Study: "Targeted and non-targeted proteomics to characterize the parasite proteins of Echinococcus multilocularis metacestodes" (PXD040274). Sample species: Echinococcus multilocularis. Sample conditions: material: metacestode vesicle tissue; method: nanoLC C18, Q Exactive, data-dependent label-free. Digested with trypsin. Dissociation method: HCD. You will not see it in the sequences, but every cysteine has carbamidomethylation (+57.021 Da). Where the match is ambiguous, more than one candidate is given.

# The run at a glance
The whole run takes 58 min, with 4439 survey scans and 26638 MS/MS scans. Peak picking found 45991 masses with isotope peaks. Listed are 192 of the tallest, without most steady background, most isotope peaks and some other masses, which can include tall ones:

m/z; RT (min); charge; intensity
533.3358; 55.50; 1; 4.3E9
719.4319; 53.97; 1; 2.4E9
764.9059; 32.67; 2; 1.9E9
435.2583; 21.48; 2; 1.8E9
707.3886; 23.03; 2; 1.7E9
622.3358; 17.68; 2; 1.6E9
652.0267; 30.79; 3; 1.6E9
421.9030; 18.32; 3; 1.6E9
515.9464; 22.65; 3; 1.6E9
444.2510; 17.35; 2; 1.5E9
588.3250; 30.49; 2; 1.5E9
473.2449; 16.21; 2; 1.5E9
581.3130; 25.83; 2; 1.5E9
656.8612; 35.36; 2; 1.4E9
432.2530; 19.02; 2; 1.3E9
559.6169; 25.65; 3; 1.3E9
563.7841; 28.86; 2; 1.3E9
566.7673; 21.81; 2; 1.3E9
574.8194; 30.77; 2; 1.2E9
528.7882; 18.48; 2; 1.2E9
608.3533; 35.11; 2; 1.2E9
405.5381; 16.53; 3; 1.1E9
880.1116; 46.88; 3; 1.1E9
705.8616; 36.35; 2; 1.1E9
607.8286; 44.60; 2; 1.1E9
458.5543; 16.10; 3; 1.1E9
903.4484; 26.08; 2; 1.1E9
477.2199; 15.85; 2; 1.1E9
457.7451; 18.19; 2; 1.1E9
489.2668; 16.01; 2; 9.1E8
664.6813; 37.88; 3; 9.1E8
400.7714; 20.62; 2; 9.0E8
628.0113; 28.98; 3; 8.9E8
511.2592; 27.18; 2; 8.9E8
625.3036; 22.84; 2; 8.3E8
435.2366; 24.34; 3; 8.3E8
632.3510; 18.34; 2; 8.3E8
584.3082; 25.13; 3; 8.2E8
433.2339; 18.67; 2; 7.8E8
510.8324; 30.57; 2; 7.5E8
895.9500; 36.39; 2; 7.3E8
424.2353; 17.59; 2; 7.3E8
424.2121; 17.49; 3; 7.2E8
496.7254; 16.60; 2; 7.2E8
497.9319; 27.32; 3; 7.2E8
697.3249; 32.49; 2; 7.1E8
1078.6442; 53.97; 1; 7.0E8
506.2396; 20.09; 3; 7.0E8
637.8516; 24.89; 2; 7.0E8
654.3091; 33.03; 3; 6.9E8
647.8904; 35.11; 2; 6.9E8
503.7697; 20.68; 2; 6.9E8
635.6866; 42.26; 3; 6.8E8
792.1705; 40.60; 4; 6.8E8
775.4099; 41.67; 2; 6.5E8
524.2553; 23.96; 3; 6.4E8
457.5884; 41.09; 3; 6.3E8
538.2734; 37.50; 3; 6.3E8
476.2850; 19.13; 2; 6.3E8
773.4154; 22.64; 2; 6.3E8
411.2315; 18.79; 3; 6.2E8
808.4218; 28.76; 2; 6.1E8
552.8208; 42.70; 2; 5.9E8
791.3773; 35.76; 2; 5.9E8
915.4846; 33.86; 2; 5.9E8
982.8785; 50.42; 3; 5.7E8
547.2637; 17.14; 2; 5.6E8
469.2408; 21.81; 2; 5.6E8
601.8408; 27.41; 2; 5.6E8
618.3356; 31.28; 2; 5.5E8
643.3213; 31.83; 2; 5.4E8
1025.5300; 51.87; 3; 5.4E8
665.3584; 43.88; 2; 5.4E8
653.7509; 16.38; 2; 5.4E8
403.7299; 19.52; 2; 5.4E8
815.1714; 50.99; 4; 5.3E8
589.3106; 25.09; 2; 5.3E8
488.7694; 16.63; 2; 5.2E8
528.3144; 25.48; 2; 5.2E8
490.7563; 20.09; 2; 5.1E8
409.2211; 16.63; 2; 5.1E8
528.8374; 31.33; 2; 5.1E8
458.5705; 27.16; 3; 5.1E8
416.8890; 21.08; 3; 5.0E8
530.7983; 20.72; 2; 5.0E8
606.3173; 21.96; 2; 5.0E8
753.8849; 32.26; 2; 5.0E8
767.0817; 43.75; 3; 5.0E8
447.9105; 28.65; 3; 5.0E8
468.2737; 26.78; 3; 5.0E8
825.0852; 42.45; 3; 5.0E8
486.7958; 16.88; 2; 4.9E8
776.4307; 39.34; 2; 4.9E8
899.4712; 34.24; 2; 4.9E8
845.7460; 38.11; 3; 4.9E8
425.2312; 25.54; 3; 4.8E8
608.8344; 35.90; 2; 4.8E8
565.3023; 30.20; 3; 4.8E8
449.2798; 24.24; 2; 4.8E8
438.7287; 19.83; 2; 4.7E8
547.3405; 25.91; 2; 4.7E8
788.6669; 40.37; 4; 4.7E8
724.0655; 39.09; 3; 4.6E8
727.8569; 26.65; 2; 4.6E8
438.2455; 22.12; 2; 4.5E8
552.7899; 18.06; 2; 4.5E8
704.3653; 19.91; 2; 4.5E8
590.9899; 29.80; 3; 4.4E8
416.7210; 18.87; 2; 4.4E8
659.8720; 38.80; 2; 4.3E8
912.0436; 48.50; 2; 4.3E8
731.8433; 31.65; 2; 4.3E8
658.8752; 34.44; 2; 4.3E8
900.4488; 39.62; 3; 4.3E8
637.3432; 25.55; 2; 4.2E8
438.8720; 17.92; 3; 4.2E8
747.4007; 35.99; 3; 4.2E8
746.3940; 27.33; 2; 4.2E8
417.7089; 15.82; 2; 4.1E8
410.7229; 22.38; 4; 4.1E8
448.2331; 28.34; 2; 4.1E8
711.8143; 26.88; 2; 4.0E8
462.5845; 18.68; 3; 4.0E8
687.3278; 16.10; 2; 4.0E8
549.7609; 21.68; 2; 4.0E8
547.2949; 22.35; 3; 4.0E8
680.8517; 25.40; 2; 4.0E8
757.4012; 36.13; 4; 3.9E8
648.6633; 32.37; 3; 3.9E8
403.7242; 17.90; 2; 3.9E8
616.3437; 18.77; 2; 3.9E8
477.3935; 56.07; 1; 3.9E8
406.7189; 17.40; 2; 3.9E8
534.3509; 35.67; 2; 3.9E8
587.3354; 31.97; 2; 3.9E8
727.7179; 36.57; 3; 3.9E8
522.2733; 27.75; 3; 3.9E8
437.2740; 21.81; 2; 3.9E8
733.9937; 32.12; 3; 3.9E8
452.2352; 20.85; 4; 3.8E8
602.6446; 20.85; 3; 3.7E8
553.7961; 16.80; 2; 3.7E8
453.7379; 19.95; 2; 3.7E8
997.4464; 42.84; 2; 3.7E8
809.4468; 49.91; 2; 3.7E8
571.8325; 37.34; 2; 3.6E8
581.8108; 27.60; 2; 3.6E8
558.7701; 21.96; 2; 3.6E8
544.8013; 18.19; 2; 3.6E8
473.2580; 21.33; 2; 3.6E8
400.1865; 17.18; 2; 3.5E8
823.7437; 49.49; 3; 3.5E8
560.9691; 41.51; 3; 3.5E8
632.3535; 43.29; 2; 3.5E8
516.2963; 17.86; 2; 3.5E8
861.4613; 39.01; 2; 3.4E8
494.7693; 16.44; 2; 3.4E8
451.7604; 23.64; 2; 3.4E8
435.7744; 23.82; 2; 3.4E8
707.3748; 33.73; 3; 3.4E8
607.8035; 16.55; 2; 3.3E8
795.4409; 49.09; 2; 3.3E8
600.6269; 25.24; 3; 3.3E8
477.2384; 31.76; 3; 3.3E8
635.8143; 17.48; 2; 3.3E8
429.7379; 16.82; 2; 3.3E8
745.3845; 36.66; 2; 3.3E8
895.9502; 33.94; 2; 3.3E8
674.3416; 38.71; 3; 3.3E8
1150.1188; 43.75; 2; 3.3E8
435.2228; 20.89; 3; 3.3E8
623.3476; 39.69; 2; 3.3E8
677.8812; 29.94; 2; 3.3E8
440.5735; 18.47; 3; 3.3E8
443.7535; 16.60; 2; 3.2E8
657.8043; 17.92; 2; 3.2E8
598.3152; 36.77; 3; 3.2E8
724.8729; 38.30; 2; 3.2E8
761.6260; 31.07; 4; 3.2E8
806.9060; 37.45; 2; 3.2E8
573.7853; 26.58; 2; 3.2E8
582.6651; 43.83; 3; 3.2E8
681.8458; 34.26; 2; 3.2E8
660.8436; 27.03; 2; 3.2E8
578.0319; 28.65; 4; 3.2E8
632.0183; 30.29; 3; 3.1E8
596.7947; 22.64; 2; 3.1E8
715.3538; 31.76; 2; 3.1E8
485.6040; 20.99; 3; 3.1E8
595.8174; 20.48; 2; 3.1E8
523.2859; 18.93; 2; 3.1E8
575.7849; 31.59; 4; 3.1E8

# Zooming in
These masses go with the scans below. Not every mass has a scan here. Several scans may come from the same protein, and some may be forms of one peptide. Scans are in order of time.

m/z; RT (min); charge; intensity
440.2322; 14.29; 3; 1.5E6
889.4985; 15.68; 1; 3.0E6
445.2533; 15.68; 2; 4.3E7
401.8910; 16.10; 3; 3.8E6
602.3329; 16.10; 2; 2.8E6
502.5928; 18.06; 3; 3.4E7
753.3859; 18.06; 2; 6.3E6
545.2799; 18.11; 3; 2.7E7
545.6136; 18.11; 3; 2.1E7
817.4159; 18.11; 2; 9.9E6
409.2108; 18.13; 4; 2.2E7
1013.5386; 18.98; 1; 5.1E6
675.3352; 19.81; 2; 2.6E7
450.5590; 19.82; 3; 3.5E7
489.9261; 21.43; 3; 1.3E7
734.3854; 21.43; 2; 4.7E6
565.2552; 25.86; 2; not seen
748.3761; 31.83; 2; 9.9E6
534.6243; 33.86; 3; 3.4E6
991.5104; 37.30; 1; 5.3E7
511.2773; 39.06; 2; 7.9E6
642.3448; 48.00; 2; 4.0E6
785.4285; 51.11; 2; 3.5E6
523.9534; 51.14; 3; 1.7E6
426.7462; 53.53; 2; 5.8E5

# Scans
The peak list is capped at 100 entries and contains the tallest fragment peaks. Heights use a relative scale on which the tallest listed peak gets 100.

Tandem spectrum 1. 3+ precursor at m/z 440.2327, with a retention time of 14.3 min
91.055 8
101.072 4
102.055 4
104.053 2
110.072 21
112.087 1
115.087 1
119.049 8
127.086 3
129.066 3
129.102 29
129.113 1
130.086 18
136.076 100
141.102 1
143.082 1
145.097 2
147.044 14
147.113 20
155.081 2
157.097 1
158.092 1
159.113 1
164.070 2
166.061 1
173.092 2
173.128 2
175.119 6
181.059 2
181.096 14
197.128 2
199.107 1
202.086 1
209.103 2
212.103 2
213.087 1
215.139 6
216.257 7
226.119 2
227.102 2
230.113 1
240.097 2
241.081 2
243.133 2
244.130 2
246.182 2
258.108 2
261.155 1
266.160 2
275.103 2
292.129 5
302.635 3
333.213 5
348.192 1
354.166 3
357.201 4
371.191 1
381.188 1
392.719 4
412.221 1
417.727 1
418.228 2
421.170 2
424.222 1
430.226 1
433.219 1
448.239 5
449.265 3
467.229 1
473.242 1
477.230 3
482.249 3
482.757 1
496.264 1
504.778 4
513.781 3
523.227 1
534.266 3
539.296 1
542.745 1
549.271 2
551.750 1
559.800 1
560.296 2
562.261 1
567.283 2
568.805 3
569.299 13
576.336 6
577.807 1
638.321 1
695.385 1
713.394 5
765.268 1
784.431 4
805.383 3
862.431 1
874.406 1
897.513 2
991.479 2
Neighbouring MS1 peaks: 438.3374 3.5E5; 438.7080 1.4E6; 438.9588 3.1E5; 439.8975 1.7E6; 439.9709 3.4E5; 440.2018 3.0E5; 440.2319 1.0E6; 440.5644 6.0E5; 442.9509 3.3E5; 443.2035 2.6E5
Peptide: YQELAHKDSVK with an M+1 precursor, 0.99
From: Tyrosine--tRNA ligase (EmuJ_000901500, A0A068YGL1)
Assignments: {"147.113": "y1", "246.182": "y2", "333.213": "y3", "448.239": "y4", "576.336": "y5", "713.394": "y6", "357.201": "y6++", "784.431": "y7", "392.719": "y7++", "897.513": "y8", "449.265": "y8++", "513.781": "y9++", "577.807": "y10++", "292.129": "b2", "421.170": "b3", "129.102": "y1-H2O", "130.086": "y1-NH3", "430.226": "y4-H2O", "695.385": "y6-H2O", "348.192": "y6-H2O++", "504.778": "y9-H2O++", "568.805": "y10-H2O++", "569.299": "y10-NH3++", "275.103": "b2-NH3", "209.103": "internal AH", "215.139": "internal EL-CO", "230.113": "internal QE-CO", "240.097": "internal QE-H2O", "243.133": "internal EL", "244.130": "internal KD", "258.108": "internal QE", "266.160": "internal HK", "371.191": "internal QEL", "381.188": "internal HKD", "101.072": "immonium Q", "102.055": "immonium E", "110.072": "immonium H", "136.076": "immonium Y"}

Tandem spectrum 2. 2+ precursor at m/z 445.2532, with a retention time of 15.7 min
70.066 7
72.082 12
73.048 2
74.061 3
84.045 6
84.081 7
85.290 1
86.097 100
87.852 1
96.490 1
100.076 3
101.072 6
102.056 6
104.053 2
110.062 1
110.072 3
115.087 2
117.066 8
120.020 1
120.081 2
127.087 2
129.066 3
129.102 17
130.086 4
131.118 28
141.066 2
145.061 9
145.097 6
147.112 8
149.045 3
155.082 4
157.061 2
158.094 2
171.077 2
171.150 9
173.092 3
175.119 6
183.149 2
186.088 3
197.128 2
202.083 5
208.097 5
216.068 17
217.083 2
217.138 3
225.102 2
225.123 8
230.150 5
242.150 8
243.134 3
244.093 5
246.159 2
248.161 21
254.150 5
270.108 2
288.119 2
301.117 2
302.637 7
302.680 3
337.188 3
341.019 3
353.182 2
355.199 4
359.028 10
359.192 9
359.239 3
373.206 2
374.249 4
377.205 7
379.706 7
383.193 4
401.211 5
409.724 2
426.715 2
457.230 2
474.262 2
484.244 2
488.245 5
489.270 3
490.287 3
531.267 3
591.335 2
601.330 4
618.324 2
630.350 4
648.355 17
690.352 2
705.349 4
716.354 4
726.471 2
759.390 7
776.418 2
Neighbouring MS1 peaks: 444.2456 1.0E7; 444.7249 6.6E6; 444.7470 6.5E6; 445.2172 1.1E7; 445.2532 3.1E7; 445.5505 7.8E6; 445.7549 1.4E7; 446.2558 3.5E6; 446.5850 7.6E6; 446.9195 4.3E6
Peptide: LQGTIETK, 0.99
From: Expressed protein (EmuJ_000301100, A0A068XXF5)
Assignments: {"147.112": "y1", "248.161": "y2", "377.205": "y3", "490.287": "y4", "591.335": "y5", "648.355": "y6", "776.418": "y7", "242.150": "b2", "129.102": "y1-H2O", "130.086": "y1-NH3", "230.150": "y2-H2O", "359.192": "y3-H2O", "630.350": "y6-H2O", "759.390": "y7-NH3", "379.706": "y7-H2O++", "225.123": "b2-NH3", "383.193": "b4-NH3", "158.094": "internal QG-CO", "186.088": "internal QG", "243.134": "internal IE", "74.061": "immonium T", "84.045": "immonium E-H2O", "84.081": "immonium K-NH3", "86.097": "immonium L/I", "101.072": "immonium Q", "102.056": "immonium E"}

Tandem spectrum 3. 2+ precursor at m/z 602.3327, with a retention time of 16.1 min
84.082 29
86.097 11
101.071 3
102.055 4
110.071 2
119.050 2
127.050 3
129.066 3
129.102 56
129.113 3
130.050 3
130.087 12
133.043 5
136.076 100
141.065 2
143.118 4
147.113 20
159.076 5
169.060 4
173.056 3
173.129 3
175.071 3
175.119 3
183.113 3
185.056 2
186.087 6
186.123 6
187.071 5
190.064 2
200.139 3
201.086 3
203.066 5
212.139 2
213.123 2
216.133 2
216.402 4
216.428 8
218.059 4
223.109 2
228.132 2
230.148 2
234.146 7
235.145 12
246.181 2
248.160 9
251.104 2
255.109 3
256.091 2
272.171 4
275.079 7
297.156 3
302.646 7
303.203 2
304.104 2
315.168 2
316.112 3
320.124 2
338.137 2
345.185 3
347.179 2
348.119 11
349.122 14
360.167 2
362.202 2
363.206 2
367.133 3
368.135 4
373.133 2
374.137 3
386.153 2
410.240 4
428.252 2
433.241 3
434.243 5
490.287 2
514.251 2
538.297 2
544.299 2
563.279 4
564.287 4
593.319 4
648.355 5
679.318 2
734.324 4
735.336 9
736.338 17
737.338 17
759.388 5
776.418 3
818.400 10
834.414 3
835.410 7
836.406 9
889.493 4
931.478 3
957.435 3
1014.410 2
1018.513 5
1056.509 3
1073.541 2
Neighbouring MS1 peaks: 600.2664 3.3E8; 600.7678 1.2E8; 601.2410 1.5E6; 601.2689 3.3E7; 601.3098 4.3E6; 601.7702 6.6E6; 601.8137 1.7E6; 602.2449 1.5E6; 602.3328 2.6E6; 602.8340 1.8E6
Against scan 2, the neutral mass is about 314.16 Da heavier. Recurring here: that scan's y1, y2, y4, y6 and y7.
Peptide: EGKLQGTIETK, 0.99
From: Expressed protein (EmuJ_000301100, A0A068XXF5)
Assignments: {"147.113": "y1", "248.160": "y2", "490.287": "y4", "648.355": "y6", "776.418": "y7", "889.493": "y8", "187.071": "b2", "315.168": "b3", "428.252": "b4", "129.102": "y1-H2O", "130.087": "y1-NH3", "230.148": "y2-H2O", "759.388": "y7-NH3", "169.060": "b2-H2O", "297.156": "b3-H2O", "410.240": "b4-H2O", "538.297": "b5-H2O", "102.055": "a1", "159.076": "a2", "84.082": "immonium K-NH3", "86.097": "immonium L/I", "101.071": "immonium Q"}

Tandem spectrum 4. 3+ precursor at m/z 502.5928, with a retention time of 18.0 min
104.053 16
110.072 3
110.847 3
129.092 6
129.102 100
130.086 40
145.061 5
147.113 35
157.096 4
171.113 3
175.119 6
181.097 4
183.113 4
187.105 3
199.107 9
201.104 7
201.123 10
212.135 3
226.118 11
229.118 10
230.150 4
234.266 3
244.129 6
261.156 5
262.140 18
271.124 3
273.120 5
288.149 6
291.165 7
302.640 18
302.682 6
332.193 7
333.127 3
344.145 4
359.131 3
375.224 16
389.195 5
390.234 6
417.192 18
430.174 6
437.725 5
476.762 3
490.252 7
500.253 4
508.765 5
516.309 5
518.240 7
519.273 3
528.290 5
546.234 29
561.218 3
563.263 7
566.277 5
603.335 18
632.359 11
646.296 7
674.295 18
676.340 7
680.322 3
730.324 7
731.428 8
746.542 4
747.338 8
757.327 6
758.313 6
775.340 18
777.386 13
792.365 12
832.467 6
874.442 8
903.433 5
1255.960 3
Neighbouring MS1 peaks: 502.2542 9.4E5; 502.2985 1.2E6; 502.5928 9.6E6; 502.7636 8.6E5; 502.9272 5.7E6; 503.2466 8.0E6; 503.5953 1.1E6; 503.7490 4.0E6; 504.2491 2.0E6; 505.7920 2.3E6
Peptide: RMEEQTKLDLDK, 0.99
From: Expressed protein (EmuJ_000301100, A0A068XXF5)
Assignments: {"147.113": "y1", "262.140": "y2", "375.224": "y3", "490.252": "y4", "603.335": "y5", "731.428": "y6", "288.149": "b2", "417.192": "b3", "546.234": "b4", "674.295": "b5", "775.340": "b6", "903.433": "b7", "508.765": "b8++", "566.277": "b9++", "129.102": "y1-H2O", "130.086": "y1-NH3", "244.129": "y2-H2O", "271.124": "b2-NH3", "757.327": "b6-H2O", "758.313": "b6-NH3", "500.253": "b8-NH3++", "389.195": "a3", "518.240": "a4", "646.296": "a5", "201.123": "internal LD-CO", "229.118": "internal LD", "230.150": "internal TK", "344.145": "internal DLD", "104.053": "immonium M"}
Likely co-fragmented peptide: MPTCAIANK, charge 2, m/z 503.25; its peaks: y2 261.156, y3 332.193, b5 561.218, y6 676.340, y8 874.442

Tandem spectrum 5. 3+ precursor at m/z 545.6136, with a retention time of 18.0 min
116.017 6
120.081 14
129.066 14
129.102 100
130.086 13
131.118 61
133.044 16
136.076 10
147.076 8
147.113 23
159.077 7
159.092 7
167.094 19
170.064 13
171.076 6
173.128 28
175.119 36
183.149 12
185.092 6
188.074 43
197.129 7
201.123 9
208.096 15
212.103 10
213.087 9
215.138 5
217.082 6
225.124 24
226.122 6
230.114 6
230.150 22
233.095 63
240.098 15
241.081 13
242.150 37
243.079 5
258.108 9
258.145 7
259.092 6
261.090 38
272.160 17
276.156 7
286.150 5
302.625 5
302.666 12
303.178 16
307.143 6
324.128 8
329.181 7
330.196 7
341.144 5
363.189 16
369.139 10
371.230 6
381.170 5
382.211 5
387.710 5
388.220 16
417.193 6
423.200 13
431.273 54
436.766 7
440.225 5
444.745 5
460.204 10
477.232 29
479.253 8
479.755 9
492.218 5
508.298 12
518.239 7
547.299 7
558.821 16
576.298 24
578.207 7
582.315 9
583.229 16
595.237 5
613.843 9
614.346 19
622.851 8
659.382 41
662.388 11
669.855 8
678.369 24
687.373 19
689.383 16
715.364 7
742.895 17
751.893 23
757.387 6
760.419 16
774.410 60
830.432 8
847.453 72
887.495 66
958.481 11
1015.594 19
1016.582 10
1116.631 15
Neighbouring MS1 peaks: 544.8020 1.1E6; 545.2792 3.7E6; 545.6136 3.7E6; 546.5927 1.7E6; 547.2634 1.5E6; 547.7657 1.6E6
Peptide: MEEQTKLDLDKQR with an M+1 precursor, 0.99
From: Expressed protein (EmuJ_000301100, A0A068XXF5)
Assignments: {"175.119": "y1", "303.178": "y2", "431.273": "y3", "659.382": "y5", "330.196": "y5++", "774.410": "y6", "387.710": "y6++", "887.495": "y7", "1015.594": "y8", "508.298": "y8++", "1116.631": "y9", "558.821": "y9++", "622.851": "y10++", "687.373": "y11++", "751.893": "y12++", "261.090": "b2", "286.150": "y2-NH3", "757.387": "y6-NH3", "613.843": "y10-H2O++", "678.369": "y11-H2O++", "742.895": "y12-H2O++", "243.079": "b2-H2O", "233.095": "a2", "614.346": "y10-H2O++ 13C"}

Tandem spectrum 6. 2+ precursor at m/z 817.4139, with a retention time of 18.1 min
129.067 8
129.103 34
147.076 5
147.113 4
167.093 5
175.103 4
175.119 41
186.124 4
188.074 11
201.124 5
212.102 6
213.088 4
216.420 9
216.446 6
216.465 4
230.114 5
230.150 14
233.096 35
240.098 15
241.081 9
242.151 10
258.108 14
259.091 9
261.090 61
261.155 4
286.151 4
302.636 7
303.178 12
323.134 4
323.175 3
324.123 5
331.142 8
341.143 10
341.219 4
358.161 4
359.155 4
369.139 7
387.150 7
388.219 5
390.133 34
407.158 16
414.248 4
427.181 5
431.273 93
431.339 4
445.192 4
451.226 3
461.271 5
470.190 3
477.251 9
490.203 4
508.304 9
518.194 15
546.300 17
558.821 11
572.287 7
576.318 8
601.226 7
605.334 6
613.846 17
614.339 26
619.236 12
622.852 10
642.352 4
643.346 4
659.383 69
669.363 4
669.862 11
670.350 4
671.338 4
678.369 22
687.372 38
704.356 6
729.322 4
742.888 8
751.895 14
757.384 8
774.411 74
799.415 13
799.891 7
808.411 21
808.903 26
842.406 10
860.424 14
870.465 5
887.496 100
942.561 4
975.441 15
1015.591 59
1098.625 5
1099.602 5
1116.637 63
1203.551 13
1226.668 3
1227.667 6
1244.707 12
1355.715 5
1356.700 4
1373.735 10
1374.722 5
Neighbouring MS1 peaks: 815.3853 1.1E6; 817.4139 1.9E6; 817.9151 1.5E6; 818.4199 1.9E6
Peptide: MEEQTKLDLDKQR, 0.99
From: Expressed protein (EmuJ_000301100, A0A068XXF5)
Assignments: {"175.119": "y1", "303.178": "y2", "431.273": "y3", "546.300": "y4", "659.383": "y5", "774.411": "y6", "887.496": "y7", "1015.591": "y8", "508.304": "y8++", "1116.637": "y9", "558.821": "y9++", "1244.707": "y10", "622.852": "y10++", "1373.735": "y11", "687.372": "y11++", "751.895": "y12++", "261.090": "b2", "390.133": "b3", "518.194": "b4", "619.236": "b5", "860.424": "b7", "975.441": "b8", "1203.551": "b10", "286.151": "y2-NH3", "414.248": "y3-NH3", "642.352": "y5-NH3", "757.384": "y6-NH3", "870.465": "y7-NH3", "1098.625": "y9-H2O", "1099.602": "y9-NH3", "1227.667": "y10-NH3", "613.846": "y10-H2O++", "614.339": "y10-NH3++", "1356.700": "y11-NH3", "678.369": "y11-H2O++", "742.888": "y12-H2O++", "601.226": "b5-H2O", "729.322": "b6-H2O", "842.406": "b7-H2O", "233.096": "a2", "808.411": "prec-H2O++", "808.903": "prec-NH3++", "212.102": "internal QT-H2O", "230.114": "internal QT", "230.150": "internal TK", "240.098": "internal EQ-H2O", "241.081": "internal EE-H2O", "258.108": "internal EQ", "259.091": "internal EE", "341.143": "internal EQT-H2O", "359.155": "internal EQT", "369.139": "internal EEQ-H2O", "387.150": "internal EEQ"}

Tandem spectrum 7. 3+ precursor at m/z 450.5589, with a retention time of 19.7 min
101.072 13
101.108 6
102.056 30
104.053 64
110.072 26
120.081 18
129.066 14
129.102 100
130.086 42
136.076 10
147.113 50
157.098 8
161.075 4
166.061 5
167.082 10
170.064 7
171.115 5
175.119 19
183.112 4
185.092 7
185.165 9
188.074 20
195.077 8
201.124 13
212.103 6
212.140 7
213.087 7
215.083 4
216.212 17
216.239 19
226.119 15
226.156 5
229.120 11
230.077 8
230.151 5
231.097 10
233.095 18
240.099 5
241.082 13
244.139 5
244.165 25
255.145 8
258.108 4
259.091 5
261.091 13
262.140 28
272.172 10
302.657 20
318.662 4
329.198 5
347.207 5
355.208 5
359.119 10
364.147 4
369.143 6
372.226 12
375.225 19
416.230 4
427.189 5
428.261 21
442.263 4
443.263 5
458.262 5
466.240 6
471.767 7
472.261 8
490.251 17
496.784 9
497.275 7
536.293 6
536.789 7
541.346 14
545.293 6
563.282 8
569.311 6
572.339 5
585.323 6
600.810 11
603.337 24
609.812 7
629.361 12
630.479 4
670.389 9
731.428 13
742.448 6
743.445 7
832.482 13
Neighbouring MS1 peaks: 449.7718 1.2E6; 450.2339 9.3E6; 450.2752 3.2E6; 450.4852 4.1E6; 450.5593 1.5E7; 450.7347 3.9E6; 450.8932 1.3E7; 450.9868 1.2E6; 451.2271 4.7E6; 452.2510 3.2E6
Relative to scan 4, the neutral mass is about 156.10 Da lighter. The peaks in common include scan 4's y1, y2, y3, y4, y5 and y6. Shifted by that mass: scan 4's b3 to 261.091 (b2 here).
Peptide: MEEQTKLDLDK, 0.99
From: Expressed protein (EmuJ_000301100, A0A068XXF5)
Assignments: {"147.113": "y1", "262.140": "y2", "375.225": "y3", "490.251": "y4", "603.337": "y5", "731.428": "y6", "832.482": "y7", "545.293": "y9++", "609.812": "y10++", "261.091": "b2", "129.102": "y1-H2O", "130.086": "y1-NH3", "585.323": "y5-H2O", "471.767": "y8-H2O++", "472.261": "y8-NH3++", "536.293": "y9-H2O++", "600.810": "y10-H2O++", "233.095": "a2", "458.262": "internal TKLD", "101.072": "immonium Q", "101.108": "immonium K", "102.056": "immonium E", "104.053": "immonium M"}

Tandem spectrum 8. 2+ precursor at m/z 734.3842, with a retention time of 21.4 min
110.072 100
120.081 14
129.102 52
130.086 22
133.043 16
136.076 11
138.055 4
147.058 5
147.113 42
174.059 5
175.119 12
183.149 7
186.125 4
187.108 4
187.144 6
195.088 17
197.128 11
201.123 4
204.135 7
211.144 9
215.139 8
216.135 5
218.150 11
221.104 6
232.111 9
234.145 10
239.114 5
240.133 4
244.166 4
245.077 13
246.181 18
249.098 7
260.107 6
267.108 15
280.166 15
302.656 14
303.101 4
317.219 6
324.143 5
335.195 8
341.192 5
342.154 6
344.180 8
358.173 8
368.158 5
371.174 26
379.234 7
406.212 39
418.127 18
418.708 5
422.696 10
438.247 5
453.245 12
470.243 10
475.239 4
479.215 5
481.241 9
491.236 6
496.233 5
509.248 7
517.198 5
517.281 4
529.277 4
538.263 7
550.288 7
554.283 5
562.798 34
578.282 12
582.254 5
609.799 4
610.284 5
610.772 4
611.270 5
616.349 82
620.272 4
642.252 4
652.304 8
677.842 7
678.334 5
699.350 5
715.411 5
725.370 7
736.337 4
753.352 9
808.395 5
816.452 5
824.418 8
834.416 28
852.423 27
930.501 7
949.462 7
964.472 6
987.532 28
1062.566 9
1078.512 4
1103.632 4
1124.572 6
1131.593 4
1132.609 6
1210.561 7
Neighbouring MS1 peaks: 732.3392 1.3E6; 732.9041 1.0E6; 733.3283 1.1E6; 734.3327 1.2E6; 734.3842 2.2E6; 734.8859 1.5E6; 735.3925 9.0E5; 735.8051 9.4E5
Peptide: ITEHGNTVPICVK, 0.99
From: 10 kDa heat shock protein, mitochondrial (EmuJ_000320800, A0A068XVC8)
Assignments: {"147.113": "y1", "246.181": "y2", "406.212": "y3", "616.349": "y5", "715.411": "y6", "816.452": "y7", "930.501": "y8", "987.532": "y9", "1124.572": "y10", "562.798": "y10++", "677.842": "y12++", "215.139": "b2", "344.180": "b3", "481.241": "b4", "538.263": "b5", "652.304": "b6", "753.352": "b7", "852.423": "b8", "949.462": "b9", "475.239": "b9++", "1062.566": "b10", "129.102": "y1-H2O", "130.086": "y1-NH3", "554.283": "y10-NH3++", "197.128": "b2-H2O", "736.337": "b7-NH3", "834.416": "b8-H2O", "187.144": "a2", "453.245": "a4", "725.370": "prec-H2O++", "183.149": "internal PI-CO", "195.088": "internal HG", "201.123": "internal TV", "211.144": "internal PI", "232.111": "internal CV-CO", "239.114": "internal EH-CO", "249.098": "internal EH-H2O", "260.107": "internal CV", "267.108": "internal EH", "368.158": "internal TEH", "371.174": "internal PIC", "470.243": "internal VPIC", "110.072": "immonium H", "133.043": "immonium C(cam)"}

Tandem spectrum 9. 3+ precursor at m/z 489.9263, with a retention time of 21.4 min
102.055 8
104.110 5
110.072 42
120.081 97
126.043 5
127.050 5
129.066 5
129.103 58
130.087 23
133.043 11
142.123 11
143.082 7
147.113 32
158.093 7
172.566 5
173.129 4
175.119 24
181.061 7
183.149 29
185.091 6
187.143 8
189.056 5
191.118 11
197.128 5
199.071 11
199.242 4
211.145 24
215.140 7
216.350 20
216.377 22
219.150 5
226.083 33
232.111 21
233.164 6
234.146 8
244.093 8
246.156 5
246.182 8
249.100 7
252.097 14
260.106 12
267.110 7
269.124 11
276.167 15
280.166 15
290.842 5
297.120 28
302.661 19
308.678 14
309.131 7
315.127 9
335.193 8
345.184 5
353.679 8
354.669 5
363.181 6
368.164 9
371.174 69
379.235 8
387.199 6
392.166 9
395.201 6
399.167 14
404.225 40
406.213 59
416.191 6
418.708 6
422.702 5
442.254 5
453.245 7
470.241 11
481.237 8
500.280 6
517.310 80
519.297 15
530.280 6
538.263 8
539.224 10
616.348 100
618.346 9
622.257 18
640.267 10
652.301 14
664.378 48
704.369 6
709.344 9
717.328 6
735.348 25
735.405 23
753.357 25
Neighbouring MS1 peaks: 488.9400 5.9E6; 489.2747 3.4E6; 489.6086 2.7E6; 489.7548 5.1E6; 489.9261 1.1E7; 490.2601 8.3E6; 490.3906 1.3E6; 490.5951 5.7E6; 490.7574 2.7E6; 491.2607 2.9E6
Same neutral mass as scan 8, at another charge and at about the same time. Shared peaks include scan 8's b4, b5, b6, b7, y1, y2, y3 and y5.
Peptide: ITEHGNTVPICVK, 0.99
From: 10 kDa heat shock protein, mitochondrial (EmuJ_000320800, A0A068XVC8)
Assignments: {"147.113": "y1", "246.182": "y2", "406.213": "y3", "519.297": "y4", "616.348": "y5", "308.678": "y5++", "215.140": "b2", "481.237": "b4", "538.263": "b5", "652.301": "b6", "753.357": "b7", "129.103": "y1-H2O", "130.087": "y1-NH3", "197.128": "b2-H2O", "735.348": "b7-H2O", "187.143": "a2", "453.245": "a4", "309.131": "internal HGN", "371.174": "internal PIC", "470.241": "internal VPIC", "102.055": "immonium E", "110.072": "immonium H", "133.043": "immonium C(cam)"}

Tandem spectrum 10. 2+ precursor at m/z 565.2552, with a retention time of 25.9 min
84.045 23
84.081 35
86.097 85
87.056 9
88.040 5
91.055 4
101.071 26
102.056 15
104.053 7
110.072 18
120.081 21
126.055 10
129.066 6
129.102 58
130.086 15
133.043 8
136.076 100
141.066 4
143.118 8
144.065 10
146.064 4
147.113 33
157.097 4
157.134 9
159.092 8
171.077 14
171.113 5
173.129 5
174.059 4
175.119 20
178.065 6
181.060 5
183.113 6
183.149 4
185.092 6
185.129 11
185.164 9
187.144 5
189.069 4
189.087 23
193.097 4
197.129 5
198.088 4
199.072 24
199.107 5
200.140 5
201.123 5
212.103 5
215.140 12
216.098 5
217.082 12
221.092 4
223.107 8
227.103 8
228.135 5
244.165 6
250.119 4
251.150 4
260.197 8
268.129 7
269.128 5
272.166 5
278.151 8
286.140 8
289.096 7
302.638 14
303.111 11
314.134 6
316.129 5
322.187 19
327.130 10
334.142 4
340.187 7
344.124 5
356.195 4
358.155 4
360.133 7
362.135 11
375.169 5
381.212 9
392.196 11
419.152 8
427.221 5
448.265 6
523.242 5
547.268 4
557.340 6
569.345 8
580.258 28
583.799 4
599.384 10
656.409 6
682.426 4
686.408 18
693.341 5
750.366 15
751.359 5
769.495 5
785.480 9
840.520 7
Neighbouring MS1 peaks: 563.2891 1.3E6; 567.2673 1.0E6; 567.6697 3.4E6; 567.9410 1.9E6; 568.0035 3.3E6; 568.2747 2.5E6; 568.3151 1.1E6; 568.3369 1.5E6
Peptide: ESYGLGMNMK, 0.99
From: Tyrosine--tRNA ligase (EmuJ_000901500, A0A068YGL1)
Assignments: {"147.113": "y1", "278.151": "y2", "392.196": "y3", "580.258": "y5", "693.341": "y6", "750.366": "y7", "217.082": "b2", "129.102": "y1-H2O", "130.086": "y1-NH3", "375.169": "y3-NH3", "199.072": "b2-H2O", "362.135": "b3-H2O", "419.152": "b4-H2O", "102.056": "a1", "189.087": "a2", "228.135": "internal GLG", "303.111": "internal GMN", "84.045": "immonium E-H2O", "84.081": "immonium K-NH3", "86.097": "immonium L/I", "87.056": "immonium N", "104.053": "immonium M", "136.076": "immonium Y"}

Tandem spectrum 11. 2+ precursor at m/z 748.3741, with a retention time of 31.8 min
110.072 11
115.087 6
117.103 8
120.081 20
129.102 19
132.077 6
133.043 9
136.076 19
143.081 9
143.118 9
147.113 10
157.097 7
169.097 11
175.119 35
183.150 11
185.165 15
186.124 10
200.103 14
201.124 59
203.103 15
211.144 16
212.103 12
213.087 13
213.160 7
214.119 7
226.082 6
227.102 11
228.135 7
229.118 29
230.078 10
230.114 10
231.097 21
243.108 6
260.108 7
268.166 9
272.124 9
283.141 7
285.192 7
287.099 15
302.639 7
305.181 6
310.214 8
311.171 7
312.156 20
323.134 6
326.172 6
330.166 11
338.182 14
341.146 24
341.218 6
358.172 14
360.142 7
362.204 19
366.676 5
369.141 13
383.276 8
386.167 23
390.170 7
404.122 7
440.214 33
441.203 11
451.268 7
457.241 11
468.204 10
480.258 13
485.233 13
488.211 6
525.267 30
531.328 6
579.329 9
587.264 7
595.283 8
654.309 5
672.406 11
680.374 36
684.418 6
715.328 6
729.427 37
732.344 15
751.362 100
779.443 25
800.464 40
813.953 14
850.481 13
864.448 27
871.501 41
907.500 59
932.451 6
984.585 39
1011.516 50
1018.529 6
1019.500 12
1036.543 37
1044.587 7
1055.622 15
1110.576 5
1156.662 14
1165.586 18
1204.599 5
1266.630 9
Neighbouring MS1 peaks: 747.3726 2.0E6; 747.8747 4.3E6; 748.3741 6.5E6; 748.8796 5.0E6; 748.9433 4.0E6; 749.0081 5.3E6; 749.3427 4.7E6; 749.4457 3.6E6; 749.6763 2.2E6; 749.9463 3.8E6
Peptide: VGDNVFLPEYGGTK, 0.99
From: 10 kDa heat shock protein, mitochondrial (EmuJ_000320800, A0A068XVC8)
Assignments: {"147.113": "y1", "305.181": "y3", "362.204": "y4", "525.267": "y5", "654.309": "y6", "751.362": "y7", "864.448": "y8", "1011.516": "y9", "1110.576": "y10", "157.097": "b2", "272.124": "b3", "386.167": "b4", "485.233": "b5", "369.141": "b4-NH3", "468.204": "b5-NH3", "129.102": "a2", "358.172": "a4", "457.241": "a5", "287.099": "internal GDN", "120.081": "immonium F", "136.076": "immonium Y"}
Likely co-fragmented peptide: LVQTALAAGPTVLSR, charge 2, m/z 748.94; its peaks: y1 175.119, b2 213.160, b3 341.218, y6 672.406, y7 729.427, y8 800.464, y9 871.501, y10 984.585, y11 1055.622, y12 1156.662

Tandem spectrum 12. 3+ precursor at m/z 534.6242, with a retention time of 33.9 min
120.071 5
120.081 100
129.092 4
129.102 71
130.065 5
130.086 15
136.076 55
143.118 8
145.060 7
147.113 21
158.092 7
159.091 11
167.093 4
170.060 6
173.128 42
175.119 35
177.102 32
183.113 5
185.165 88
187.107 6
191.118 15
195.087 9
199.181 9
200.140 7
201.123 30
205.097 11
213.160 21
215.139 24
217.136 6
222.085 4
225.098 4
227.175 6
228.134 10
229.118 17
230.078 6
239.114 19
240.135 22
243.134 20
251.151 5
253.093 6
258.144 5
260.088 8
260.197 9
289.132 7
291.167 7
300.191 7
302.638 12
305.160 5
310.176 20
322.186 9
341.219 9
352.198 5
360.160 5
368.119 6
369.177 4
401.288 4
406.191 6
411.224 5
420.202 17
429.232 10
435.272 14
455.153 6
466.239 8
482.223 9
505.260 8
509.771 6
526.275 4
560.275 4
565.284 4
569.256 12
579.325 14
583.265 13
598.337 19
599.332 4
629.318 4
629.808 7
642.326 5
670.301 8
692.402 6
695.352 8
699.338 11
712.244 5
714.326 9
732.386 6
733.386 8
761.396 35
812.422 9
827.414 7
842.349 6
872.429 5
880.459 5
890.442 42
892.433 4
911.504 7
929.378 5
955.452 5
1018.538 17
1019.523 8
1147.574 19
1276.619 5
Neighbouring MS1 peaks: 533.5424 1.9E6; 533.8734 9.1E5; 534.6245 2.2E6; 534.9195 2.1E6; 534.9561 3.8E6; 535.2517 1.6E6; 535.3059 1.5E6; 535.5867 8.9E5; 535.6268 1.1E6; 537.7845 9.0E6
Peptide: VILEEKEYYLFR, 0.99
From: 10 kDa heat shock protein, mitochondrial (EmuJ_000320800, A0A068XVC8)
Assignments: {"175.119": "y1", "322.186": "y2", "435.272": "y3", "598.337": "y4", "761.396": "y5", "890.442": "y6", "1018.538": "y7", "509.771": "y7++", "1147.574": "y8", "1276.619": "y9", "695.352": "y10++", "213.160": "b2", "158.092": "y1-NH3", "305.160": "y2-NH3", "872.429": "y6-H2O", "565.284": "y8-H2O++", "629.808": "y9-H2O++", "185.165": "a2", "120.081": "immonium F", "136.076": "immonium Y"}
Likely co-fragmented peptide: SLVEMISGDTSGDYK, charge 3, m/z 534.58; its peaks: y1 147.113, b2 201.123, b3 300.191, y2 310.176, b4 429.232, y4 482.223, b5 560.275, y5 569.256, y6 670.301, y8 842.349, y9 929.378

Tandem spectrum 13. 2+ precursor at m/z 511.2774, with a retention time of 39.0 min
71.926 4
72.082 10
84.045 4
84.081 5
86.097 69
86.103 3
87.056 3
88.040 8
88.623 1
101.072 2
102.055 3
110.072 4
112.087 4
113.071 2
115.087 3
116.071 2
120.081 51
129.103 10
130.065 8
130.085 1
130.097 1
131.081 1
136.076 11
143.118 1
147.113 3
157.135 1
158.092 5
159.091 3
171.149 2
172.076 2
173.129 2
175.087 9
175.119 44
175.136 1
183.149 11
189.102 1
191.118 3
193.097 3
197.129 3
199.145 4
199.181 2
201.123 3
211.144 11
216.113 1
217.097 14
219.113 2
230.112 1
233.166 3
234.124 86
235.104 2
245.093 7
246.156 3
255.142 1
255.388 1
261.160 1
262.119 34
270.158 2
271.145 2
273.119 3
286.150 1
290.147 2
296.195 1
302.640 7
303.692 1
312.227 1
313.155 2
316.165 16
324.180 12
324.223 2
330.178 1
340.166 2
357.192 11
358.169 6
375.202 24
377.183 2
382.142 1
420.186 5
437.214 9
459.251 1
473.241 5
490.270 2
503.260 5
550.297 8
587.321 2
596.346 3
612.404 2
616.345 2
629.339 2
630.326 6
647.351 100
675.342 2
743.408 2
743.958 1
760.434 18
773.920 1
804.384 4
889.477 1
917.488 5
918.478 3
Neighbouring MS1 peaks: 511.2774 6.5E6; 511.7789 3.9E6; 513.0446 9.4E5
Peptide: NFLPLFDR, 0.99
From: 10 kDa heat shock protein, mitochondrial (EmuJ_000320800, A0A068XVC8)
Assignments: {"175.119": "y1", "290.147": "y2", "437.214": "y3", "550.297": "y4", "647.351": "y5", "324.180": "y5++", "760.434": "y6", "262.119": "b2", "375.202": "b3", "158.092": "y1-NH3", "273.119": "y2-NH3", "420.186": "y3-NH3", "629.339": "y5-H2O", "630.326": "y5-NH3", "743.408": "y6-NH3", "245.093": "b2-NH3", "357.192": "b3-H2O", "87.056": "a1", "234.124": "a2", "183.149": "internal LP-CO", "211.144": "internal LP", "233.166": "internal FL-CO", "261.160": "internal FL", "473.241": "internal PLFD", "86.097": "immonium L/I", "88.040": "immonium D", "112.087": "immonium R-NH3", "120.081": "immonium F"}

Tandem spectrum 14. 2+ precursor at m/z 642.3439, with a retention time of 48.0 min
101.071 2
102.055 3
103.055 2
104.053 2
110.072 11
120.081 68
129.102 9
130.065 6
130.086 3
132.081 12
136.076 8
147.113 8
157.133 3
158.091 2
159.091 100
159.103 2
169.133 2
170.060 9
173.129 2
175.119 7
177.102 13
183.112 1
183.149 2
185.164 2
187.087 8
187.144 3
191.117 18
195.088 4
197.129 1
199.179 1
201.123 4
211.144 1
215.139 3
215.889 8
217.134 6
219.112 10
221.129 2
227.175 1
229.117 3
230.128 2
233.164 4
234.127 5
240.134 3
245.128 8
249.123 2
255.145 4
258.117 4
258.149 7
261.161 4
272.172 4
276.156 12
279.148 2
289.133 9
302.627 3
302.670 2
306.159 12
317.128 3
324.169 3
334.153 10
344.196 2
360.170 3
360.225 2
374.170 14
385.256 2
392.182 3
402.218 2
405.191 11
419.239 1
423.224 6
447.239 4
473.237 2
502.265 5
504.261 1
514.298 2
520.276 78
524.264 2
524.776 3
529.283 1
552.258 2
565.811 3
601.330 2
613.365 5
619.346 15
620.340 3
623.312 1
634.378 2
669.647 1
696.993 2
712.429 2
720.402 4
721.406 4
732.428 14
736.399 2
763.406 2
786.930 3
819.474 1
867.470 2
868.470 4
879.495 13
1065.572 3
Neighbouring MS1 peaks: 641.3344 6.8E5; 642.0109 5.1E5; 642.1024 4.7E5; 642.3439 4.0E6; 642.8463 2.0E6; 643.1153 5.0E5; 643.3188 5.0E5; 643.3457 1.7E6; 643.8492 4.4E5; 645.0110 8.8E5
Peptide: FAWFIVPFEK, 0.99
From: Tyrosine--tRNA ligase (EmuJ_000901500, A0A068YGL1)
Assignments: {"147.113": "y1", "276.156": "y2", "423.224": "y3", "520.276": "y4", "619.346": "y5", "732.428": "y6", "879.495": "y7", "1065.572": "y8", "219.112": "b2", "405.191": "b3", "552.258": "b4", "129.102": "y1-H2O", "130.086": "y1-NH3", "502.265": "y4-H2O", "601.330": "y5-H2O", "524.776": "y8-NH3++", "191.117": "a2", "524.264": "a4", "169.133": "internal VP-CO", "197.129": "internal VP", "217.134": "internal PF-CO", "233.164": "internal FI-CO", "245.128": "internal PF", "261.161": "internal FI", "306.159": "internal WF-CO", "334.153": "internal WF", "344.196": "internal VPF", "360.225": "internal FIV", "374.170": "internal PFE", "447.239": "internal WFI", "473.237": "internal VPFE", "102.055": "immonium E", "120.081": "immonium F", "159.091": "immonium W"}

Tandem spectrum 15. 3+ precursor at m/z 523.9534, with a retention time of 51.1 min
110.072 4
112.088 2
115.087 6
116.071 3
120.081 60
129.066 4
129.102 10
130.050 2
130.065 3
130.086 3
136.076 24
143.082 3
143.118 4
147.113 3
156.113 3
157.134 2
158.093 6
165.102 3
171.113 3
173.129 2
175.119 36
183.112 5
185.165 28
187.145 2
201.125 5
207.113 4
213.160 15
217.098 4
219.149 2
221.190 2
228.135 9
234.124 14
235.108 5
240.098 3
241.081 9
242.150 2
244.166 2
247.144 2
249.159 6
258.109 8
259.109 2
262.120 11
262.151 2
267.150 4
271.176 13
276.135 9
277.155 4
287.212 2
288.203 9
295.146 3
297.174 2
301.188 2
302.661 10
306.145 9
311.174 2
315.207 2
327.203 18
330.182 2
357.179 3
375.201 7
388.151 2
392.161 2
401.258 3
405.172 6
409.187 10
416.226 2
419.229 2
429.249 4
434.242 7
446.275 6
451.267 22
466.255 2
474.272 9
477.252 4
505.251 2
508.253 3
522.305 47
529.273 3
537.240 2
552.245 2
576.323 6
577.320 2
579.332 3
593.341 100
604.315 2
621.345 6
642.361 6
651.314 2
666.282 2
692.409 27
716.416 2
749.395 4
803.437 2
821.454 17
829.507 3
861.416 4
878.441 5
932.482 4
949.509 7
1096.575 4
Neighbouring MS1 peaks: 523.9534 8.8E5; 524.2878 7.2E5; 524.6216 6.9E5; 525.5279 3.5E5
Peptide: VLNFFQEVAAYLR, 0.99
From: Tyrosine--tRNA ligase (EmuJ_000901500, A0A068YGL1)
Assignments: {"175.119": "y1", "288.203": "y2", "451.267": "y3", "522.305": "y4", "593.341": "y5", "297.174": "y5++", "692.409": "y6", "821.454": "y7", "949.509": "y8", "1096.575": "y9", "213.160": "b2", "327.203": "b3", "474.272": "b4", "621.345": "b5", "749.395": "b6", "878.441": "b7", "158.093": "y1-NH3", "271.176": "y2-NH3", "434.242": "y3-NH3", "803.437": "y7-H2O", "932.482": "y8-NH3", "466.255": "y8-H2O++", "604.315": "b5-NH3", "861.416": "b7-NH3", "185.165": "a2", "446.275": "a4", "115.087": "internal AA-CO", "143.082": "internal AA", "143.118": "internal VA-CO", "171.113": "internal VA", "207.113": "internal AY-CO", "228.135": "internal LN", "234.124": "internal NF-CO", "235.108": "internal AY", "240.098": "internal QE-H2O", "242.150": "internal VAA", "249.159": "internal YL-CO", "258.109": "internal QE", "262.120": "internal NF", "267.150": "internal FF-CO", "276.135": "internal FQ", "277.155": "internal YL", "295.146": "internal FF", "306.145": "internal AAY", "357.179": "internal QEV", "375.201": "internal LNF", "409.187": "internal NFF", "419.229": "internal AAYL", "552.245": "internal FFQE", "112.088": "immonium R-NH3", "120.081": "immonium F", "136.076": "immonium Y"}

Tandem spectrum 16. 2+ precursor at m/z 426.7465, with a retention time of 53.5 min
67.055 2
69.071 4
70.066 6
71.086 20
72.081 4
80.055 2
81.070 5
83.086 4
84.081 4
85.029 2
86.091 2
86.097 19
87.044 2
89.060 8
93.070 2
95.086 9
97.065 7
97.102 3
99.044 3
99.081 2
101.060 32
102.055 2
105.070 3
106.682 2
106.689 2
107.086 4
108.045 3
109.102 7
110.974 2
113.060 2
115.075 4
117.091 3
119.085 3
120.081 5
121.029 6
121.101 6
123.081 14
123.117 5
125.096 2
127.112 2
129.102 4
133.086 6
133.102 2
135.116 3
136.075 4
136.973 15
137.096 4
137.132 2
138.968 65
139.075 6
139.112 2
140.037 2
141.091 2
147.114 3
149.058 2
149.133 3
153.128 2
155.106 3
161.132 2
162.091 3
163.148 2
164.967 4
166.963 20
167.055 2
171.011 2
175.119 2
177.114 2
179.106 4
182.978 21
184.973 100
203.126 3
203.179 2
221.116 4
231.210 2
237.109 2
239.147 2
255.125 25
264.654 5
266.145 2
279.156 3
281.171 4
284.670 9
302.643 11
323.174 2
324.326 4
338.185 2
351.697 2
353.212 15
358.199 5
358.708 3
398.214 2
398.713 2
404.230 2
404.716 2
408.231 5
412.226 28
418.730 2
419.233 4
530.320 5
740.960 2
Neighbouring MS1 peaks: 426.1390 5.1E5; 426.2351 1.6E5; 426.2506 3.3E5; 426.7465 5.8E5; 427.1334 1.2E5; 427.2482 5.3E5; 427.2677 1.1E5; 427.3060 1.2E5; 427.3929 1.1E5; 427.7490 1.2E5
Peptide: no reliable match

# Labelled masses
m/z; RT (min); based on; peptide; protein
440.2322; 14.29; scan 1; YQELAHKDSVK with an M+1 precursor; Tyrosine--tRNA ligase (A0A068YGL1)
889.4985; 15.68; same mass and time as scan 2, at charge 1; LQGTIETK; Expressed protein (A0A068XXF5)
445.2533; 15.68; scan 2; LQGTIETK; Expressed protein (A0A068XXF5)
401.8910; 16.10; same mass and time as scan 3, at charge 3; EGKLQGTIETK; Expressed protein (A0A068XXF5)
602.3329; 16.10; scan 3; EGKLQGTIETK; Expressed protein (A0A068XXF5)
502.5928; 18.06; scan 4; RMEEQTKLDLDK; Expressed protein (A0A068XXF5)
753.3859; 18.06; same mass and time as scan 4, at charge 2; RMEEQTKLDLDK; Expressed protein (A0A068XXF5)
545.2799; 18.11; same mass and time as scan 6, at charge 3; MEEQTKLDLDKQR; Expressed protein (A0A068XXF5)
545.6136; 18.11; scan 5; MEEQTKLDLDKQR with an M+1 precursor; Expressed protein (A0A068XXF5)
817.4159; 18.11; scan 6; MEEQTKLDLDKQR; Expressed protein (A0A068XXF5)
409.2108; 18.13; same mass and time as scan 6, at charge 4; MEEQTKLDLDKQR; Expressed protein (A0A068XXF5)
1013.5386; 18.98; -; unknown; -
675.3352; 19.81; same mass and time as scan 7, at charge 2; MEEQTKLDLDK; Expressed protein (A0A068XXF5)
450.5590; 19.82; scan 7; MEEQTKLDLDK; Expressed protein (A0A068XXF5)
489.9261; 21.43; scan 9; ITEHGNTVPICVK; 10 kDa heat shock protein, mitochondrial (A0A068XVC8)
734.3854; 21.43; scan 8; ITEHGNTVPICVK; 10 kDa heat shock protein, mitochondrial (A0A068XVC8)
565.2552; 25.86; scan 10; ESYGLGMNMK; Tyrosine--tRNA ligase (A0A068YGL1)
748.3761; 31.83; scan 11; VGDNVFLPEYGGTK; 10 kDa heat shock protein, mitochondrial (A0A068XVC8)
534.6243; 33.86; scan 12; VILEEKEYYLFR; 10 kDa heat shock protein, mitochondrial (A0A068XVC8)
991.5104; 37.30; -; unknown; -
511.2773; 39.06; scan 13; NFLPLFDR; 10 kDa heat shock protein, mitochondrial (A0A068XVC8)
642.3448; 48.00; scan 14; FAWFIVPFEK; Tyrosine--tRNA ligase (A0A068YGL1)
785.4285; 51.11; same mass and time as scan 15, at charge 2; VLNFFQEVAAYLR; Tyrosine--tRNA ligase (A0A068YGL1)
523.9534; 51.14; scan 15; VLNFFQEVAAYLR; Tyrosine--tRNA ligase (A0A068YGL1)
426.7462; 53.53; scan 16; unknown; -

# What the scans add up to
- Scans 1, 10, 14 and 15: 4 peptides of Tyrosine--tRNA ligase (EmuJ_000901500, A0A068YGL1). These scans cover residues 9-32, 35-44 and 354-363 of its 367 residues.
- Scans 2, 3, 4, 5, 6 and 7: 5 peptides of Expressed protein (EmuJ_000301100, A0A068XXF5). These scans cover residues 241-254 and 256-266 of its 266 residues.
- Scans 8, 9, 11, 12 and 13: 4 peptides of 10 kDa heat shock protein, mitochondrial (EmuJ_000320800, A0A068XVC8). These scans cover residues 32-39 and 78-116 of its 126 residues.